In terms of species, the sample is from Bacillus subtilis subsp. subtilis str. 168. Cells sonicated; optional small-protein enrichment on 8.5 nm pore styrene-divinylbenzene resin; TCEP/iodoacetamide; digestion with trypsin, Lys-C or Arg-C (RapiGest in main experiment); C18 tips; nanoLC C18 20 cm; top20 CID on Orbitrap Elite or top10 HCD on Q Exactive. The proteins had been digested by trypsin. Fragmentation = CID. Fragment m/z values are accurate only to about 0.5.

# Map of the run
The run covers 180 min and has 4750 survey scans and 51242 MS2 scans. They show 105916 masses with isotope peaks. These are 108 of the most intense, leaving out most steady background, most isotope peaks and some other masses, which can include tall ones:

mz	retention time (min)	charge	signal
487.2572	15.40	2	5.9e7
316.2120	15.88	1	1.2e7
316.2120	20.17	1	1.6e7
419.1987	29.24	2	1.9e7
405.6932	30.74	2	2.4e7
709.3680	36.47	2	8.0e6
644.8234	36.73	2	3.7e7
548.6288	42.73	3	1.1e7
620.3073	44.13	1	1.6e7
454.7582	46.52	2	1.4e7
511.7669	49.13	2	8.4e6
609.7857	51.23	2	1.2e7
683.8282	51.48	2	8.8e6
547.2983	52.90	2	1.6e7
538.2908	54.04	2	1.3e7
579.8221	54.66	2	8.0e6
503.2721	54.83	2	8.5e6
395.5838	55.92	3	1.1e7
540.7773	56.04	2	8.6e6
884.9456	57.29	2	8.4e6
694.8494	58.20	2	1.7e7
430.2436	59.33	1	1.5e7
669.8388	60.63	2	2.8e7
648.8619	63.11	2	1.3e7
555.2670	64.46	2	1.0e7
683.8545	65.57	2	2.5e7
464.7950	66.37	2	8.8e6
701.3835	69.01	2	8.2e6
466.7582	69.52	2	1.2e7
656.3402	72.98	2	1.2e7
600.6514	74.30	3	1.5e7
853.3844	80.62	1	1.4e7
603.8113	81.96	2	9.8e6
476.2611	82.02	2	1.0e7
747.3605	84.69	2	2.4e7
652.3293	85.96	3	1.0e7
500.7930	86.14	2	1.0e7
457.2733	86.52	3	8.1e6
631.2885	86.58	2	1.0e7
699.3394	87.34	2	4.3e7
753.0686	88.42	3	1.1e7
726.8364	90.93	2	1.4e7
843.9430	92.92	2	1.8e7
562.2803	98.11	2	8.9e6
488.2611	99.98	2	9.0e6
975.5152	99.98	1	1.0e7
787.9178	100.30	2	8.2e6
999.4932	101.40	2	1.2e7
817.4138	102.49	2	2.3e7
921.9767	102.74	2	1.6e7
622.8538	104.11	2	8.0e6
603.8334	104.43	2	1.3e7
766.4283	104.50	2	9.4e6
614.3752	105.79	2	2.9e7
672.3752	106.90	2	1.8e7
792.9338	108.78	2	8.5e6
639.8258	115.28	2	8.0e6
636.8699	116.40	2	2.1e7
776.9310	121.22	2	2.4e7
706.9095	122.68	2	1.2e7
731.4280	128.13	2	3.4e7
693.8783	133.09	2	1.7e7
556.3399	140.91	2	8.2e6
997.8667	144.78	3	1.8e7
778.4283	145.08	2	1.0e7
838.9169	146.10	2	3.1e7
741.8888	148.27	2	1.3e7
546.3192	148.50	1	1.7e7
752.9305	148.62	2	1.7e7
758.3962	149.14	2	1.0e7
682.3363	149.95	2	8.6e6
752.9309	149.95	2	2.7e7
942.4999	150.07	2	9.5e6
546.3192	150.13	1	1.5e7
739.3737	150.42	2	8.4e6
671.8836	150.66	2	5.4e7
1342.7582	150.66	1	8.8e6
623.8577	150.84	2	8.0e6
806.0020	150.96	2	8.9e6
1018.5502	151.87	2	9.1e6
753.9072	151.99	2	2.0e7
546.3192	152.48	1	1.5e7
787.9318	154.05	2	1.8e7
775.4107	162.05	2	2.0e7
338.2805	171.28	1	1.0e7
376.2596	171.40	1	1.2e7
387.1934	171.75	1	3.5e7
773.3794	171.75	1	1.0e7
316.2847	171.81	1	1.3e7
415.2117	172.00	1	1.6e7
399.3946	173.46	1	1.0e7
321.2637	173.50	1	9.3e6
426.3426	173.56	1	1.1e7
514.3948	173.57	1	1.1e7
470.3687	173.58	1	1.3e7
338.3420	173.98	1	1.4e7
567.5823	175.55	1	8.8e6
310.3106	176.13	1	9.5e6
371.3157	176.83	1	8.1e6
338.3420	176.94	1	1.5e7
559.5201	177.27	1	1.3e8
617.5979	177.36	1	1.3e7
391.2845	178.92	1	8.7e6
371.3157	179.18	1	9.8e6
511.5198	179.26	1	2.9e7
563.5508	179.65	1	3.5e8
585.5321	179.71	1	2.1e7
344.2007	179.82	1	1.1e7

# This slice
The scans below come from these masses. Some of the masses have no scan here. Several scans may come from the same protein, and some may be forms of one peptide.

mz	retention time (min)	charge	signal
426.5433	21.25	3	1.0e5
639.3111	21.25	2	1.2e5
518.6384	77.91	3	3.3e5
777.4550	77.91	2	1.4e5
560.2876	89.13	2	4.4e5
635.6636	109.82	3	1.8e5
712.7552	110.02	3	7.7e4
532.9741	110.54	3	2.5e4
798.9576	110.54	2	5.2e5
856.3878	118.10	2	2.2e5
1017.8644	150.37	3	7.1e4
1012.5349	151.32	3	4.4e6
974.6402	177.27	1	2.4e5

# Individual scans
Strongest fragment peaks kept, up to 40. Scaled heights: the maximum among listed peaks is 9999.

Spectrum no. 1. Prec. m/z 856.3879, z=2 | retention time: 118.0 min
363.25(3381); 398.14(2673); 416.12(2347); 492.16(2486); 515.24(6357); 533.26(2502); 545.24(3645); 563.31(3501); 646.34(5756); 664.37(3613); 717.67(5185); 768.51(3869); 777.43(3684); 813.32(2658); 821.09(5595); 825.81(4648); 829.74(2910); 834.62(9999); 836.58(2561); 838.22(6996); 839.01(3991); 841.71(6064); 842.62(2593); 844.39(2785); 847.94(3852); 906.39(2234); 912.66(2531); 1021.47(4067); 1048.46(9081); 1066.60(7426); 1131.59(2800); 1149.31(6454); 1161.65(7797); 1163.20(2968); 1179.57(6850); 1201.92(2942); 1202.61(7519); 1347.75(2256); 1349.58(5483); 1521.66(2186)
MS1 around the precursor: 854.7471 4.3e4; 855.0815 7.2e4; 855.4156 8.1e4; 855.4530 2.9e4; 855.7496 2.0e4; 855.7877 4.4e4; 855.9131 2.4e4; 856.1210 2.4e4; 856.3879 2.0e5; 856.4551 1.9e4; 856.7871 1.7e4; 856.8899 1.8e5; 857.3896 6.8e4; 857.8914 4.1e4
Labelled peaks:
363.25	y3+
492.16	y4+
563.31	y5+
664.37	y6+
777.43	y7+
906.39	y8+
1066.60	y9+
1179.57	y10+
533.26	b5+
646.34	b6+
1048.46	b9+
1349.58	b12+
1347.75	y12-H2O+
416.12	b4-H2O+
515.24	b5-H2O+
1131.59	b10-H2O+
1202.61	b11-H2O+
Candidates, best first:
* [Carbamyl]-DTSSVLC[Carbamidomethyl]ELTAEDTK | 0.90

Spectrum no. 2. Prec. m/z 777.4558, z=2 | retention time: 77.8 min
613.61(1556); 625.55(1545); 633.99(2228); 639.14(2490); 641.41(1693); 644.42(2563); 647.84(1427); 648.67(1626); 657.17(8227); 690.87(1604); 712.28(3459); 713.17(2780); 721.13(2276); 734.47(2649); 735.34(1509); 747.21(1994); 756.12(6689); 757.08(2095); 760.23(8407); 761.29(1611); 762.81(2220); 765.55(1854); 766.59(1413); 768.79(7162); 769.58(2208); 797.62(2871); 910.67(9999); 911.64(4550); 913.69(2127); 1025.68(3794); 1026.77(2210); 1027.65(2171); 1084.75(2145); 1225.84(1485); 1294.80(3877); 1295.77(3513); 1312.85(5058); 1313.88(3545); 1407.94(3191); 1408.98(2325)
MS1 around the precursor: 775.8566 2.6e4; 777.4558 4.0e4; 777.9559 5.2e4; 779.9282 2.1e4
Labelled peaks:
641.41	y6+
797.62	y7+
910.67	y8+
1025.68	y9+
1225.84	y11+
613.61	y11++
1312.85	y12+
657.17	y12++
721.13	y13++
644.42	b6+
913.69	b8+
1027.65	b9+
1084.75	b10+
1294.80	b12+
1407.94	b13+
768.79	prec-H2O++
911.64	y8+ 13C
1026.77	y9+ 13C
1295.77	b12+ 13C
1313.88	y12+ 13C
1408.98	b13+ 13C
Candidates, best first:
* LQSSLDLRNGPLLK | 0.99

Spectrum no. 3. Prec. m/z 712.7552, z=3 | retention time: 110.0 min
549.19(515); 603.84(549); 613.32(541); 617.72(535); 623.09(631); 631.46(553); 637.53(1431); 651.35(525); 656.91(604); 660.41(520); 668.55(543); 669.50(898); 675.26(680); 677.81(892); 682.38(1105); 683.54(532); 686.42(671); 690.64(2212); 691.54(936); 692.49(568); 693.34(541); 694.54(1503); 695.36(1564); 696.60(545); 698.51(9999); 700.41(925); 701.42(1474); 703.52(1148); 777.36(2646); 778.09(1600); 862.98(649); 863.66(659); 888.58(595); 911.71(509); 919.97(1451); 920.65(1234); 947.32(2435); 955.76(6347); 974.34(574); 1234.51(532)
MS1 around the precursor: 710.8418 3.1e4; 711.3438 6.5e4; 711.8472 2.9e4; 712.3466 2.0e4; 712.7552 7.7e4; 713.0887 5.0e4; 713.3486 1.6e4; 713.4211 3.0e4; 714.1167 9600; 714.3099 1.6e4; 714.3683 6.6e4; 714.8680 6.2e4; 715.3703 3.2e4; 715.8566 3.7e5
Labelled peaks:
613.32	y11++
656.91	y12++
777.36	y14++
862.98	y15++
919.97	y16++
955.76	y17++
637.53	y17+++
Candidates, best first:
* LLANK[Carbamyl]LQSSLDLRNGPLLK | 0.40

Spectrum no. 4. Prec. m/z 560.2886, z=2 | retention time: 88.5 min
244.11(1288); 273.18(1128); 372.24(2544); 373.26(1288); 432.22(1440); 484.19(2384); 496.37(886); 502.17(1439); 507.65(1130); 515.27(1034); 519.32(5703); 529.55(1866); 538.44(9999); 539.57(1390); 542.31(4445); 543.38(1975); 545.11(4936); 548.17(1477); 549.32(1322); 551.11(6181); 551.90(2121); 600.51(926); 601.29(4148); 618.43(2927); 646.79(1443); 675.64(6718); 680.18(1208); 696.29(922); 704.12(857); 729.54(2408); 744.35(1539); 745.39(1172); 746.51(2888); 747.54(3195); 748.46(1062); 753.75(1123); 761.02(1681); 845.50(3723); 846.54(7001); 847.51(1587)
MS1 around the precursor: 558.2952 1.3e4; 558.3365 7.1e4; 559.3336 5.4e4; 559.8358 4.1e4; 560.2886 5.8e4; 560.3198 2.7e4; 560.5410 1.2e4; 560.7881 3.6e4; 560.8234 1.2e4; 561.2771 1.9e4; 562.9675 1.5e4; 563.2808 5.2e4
Labelled peaks:
372.24	y3+
519.32	y4+
618.43	y5+
502.17	b4+
601.29	b5+
845.50	b7+
484.19	b4-H2O+
551.11	prec-H2O++
Candidates, best first:
* [Carbamyl]-EESLVFPQK | 0.55

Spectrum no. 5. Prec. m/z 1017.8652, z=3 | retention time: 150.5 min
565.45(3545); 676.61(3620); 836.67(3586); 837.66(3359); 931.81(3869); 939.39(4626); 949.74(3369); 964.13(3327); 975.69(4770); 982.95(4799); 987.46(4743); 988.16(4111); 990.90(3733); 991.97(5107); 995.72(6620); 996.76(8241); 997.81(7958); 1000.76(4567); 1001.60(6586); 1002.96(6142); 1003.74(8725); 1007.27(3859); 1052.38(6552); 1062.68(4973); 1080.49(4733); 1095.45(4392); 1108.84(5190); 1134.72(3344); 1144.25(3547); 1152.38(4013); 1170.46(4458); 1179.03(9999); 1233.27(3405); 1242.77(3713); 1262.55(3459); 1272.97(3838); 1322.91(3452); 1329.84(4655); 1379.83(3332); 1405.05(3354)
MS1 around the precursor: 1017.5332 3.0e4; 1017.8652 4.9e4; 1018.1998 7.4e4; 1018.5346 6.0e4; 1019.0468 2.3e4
Labelled peaks:
565.45	y5+
836.67	y8+
949.74	y9+
1062.68	y10+
987.46	b8+
939.39	b16++
995.72	b17++
1052.38	b18++
1108.84	b19++
1152.38	b20++
1272.97	y23++ or b23++
1379.83	y25++ or b25++
Candidates, best first:
* [Carbamyl]-HLLTDVHQPYGTEINDILLSALGLTM[Oxidation]K | 0.30

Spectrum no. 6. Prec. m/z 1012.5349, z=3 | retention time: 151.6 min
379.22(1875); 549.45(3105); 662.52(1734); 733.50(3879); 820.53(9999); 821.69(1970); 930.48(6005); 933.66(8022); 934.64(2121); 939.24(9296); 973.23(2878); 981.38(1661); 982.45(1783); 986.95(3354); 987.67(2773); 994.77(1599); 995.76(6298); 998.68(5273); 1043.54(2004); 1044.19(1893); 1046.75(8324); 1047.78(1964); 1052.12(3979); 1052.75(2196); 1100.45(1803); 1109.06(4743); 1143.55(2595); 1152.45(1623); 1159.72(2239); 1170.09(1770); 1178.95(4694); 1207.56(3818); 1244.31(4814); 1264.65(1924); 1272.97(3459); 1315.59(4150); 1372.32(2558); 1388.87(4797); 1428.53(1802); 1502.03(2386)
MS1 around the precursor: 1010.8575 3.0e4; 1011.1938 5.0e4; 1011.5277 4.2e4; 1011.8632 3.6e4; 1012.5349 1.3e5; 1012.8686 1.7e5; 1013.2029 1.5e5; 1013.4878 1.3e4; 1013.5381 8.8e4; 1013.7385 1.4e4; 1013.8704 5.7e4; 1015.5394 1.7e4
Labelled peaks:
379.22	y3+
549.45	y5+
662.52	y6+
733.50	y7+
820.53	y8+
933.66	y9+
1046.75	y10+
1159.72	y11+
1388.87	y13+
1502.03	y14+
1207.56	y22++
1264.65	y23++
1315.59	y24++
1428.53	y26++
987.67	b8+
939.24	b16++
995.76	b17++
1052.12	b18++
1109.06	b19++
1152.45	b20++
1244.31	b22++
1272.97	b23++
1178.95	b21-H2O++
821.69	y8+ 13C
934.64	y9+ 13C
1047.78	y10+ 13C
Candidates, best first:
* [Carbamyl]-HLLTDVHQPYGTEINDILLSALGLTMK | 0.50

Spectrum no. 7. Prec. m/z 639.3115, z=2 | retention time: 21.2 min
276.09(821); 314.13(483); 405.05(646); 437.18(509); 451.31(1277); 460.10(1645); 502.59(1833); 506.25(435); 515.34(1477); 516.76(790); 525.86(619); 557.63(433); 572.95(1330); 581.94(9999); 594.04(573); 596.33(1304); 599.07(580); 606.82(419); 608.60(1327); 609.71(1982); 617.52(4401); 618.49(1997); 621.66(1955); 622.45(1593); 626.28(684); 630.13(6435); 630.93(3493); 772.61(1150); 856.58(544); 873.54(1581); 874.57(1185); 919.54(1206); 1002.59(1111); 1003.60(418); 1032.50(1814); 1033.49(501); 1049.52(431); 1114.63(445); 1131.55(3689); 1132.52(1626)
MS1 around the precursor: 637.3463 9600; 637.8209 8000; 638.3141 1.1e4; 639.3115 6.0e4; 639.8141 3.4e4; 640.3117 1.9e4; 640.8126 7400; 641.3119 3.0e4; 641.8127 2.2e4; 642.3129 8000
Labelled peaks:
515.34	y4+
772.61	y6+
873.54	y7+
437.18	y7++
1002.59	y8+
581.94	y9++
276.09	b2+
405.05	b3+
506.25	b4+
1032.50	b8+
516.76	b8++
1131.55	b9+
856.58	y7-NH3+
572.95	y9-H2O++
1114.63	b9-NH3+
630.13	prec-H2O++
1003.60	y8+ 13C
1033.49	b8+ 13C
1132.52	b9+ 13C
Candidates, best first:
* DC[Carbamidomethyl]ETEQRIVK | 0.99

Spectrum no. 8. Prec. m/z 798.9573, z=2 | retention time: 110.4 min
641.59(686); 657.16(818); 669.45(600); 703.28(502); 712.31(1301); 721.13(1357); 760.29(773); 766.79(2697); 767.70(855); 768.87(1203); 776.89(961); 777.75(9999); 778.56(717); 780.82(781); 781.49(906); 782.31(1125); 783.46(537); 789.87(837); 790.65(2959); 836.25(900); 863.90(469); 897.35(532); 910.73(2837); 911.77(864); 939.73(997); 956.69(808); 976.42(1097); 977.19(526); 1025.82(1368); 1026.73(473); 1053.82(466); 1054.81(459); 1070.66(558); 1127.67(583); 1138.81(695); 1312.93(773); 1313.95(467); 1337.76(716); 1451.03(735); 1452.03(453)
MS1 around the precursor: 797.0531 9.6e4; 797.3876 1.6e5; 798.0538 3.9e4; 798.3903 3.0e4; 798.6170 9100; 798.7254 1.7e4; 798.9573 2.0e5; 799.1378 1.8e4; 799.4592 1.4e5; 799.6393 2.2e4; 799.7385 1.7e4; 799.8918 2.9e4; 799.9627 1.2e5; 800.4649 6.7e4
Compared with scan 2, the neutral mass is about 43.00 Da heavier. The peaks in common include that scan's y6+, y8+, y9+, y12+, y12++ and y13++. Shifted by that mass: scan 2's b8+ to 956.69, b9+ to 1070.66, b10+ to 1127.67, b12+ to 1337.76, b13+ to 1451.03.
Labelled peaks:
641.59	y6+
910.73	y8+
1025.82	y9+
1138.81	y10+
1312.93	y12+
657.16	y12++
721.13	y13++
956.69	b8+
1070.66	b9+
1127.67	b10+
1337.76	b12+
1451.03	b13+
669.45	b6-H2O+
939.73	b8-NH3+
1053.82	b9-NH3+
789.87	prec-H2O++
911.77	y8+ 13C
1026.73	y9+ 13C
1313.95	y12+ 13C
1452.03	b13+ 13C
Candidates, best first:
* [Carbamyl]-LQSSLDLRNGPLLK | 0.85

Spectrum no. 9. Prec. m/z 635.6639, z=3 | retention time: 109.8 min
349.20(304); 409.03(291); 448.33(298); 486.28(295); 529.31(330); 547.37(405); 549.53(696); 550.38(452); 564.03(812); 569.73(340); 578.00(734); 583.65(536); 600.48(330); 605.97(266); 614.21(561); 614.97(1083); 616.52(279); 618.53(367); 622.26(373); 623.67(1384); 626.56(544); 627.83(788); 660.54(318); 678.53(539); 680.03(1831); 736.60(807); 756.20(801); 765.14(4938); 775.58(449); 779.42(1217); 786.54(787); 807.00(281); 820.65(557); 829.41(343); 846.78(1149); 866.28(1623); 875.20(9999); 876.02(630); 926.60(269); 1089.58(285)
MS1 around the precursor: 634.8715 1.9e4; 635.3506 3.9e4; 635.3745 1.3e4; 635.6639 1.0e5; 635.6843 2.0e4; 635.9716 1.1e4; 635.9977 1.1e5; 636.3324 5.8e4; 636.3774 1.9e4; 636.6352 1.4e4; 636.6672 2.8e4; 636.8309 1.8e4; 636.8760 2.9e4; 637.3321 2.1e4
Labelled peaks:
448.33	y4+
549.53	y5+
678.53	y6+
779.42	y7+
926.60	y8+
1089.58	y9+
623.67	y10++
680.03	y11++
736.60	y12++
846.78	y14++
875.20	y15++
547.37	b6+
660.54	b7+
409.03	b8++
564.03	b10++
866.28	y15-H2O++
529.31	b6-H2O+
756.20	b14-H2O++ or y13-H2O++
765.14	y13++ or b14++
Candidates, best first:
* GVGYGILRYFTETAETK | 0.99

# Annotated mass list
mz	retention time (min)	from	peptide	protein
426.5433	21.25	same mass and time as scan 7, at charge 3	DC[Carbamidomethyl]ETEQRIVK	srfAB
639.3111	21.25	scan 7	DC[Carbamidomethyl]ETEQRIVK	srfAB
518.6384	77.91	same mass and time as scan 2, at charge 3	LQSSLDLRNGPLLK	srfAB
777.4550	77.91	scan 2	LQSSLDLRNGPLLK	srfAB
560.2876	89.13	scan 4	[Carbamyl]-EESLVFPQK (uncertain)	srfAB, if the peptide is right
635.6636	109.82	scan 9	GVGYGILRYFTETAETK	srfAB
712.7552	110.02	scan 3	LLANK[Carbamyl]LQSSLDLRNGPLLK (only a guess)	srfAB, if the peptide is right
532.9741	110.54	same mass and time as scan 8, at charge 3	[Carbamyl]-LQSSLDLRNGPLLK	srfAB
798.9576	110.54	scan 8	[Carbamyl]-LQSSLDLRNGPLLK	srfAB
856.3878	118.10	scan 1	[Carbamyl]-DTSSVLC[Carbamidomethyl]ELTAEDTK	srfAB
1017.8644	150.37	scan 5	[Carbamyl]-HLLTDVHQPYGTEINDILLSALGLTM[Oxidation]K (only a guess)	srfAB, if the peptide is right
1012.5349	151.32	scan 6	[Carbamyl]-HLLTDVHQPYGTEINDILLSALGLTMK (only a guess)	srfAB, if the peptide is right
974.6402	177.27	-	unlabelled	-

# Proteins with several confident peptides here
- Scans 1, 2, 7, 8 and 9: 4 peptides of Surfactin synthase subunit 2 (srfAB, Q04747). These scans cover residues 3221-3234, 3326-3350 and 3443-3459 of its 3583 residues. Scans 3, 4, 5 and 6 may belong here too.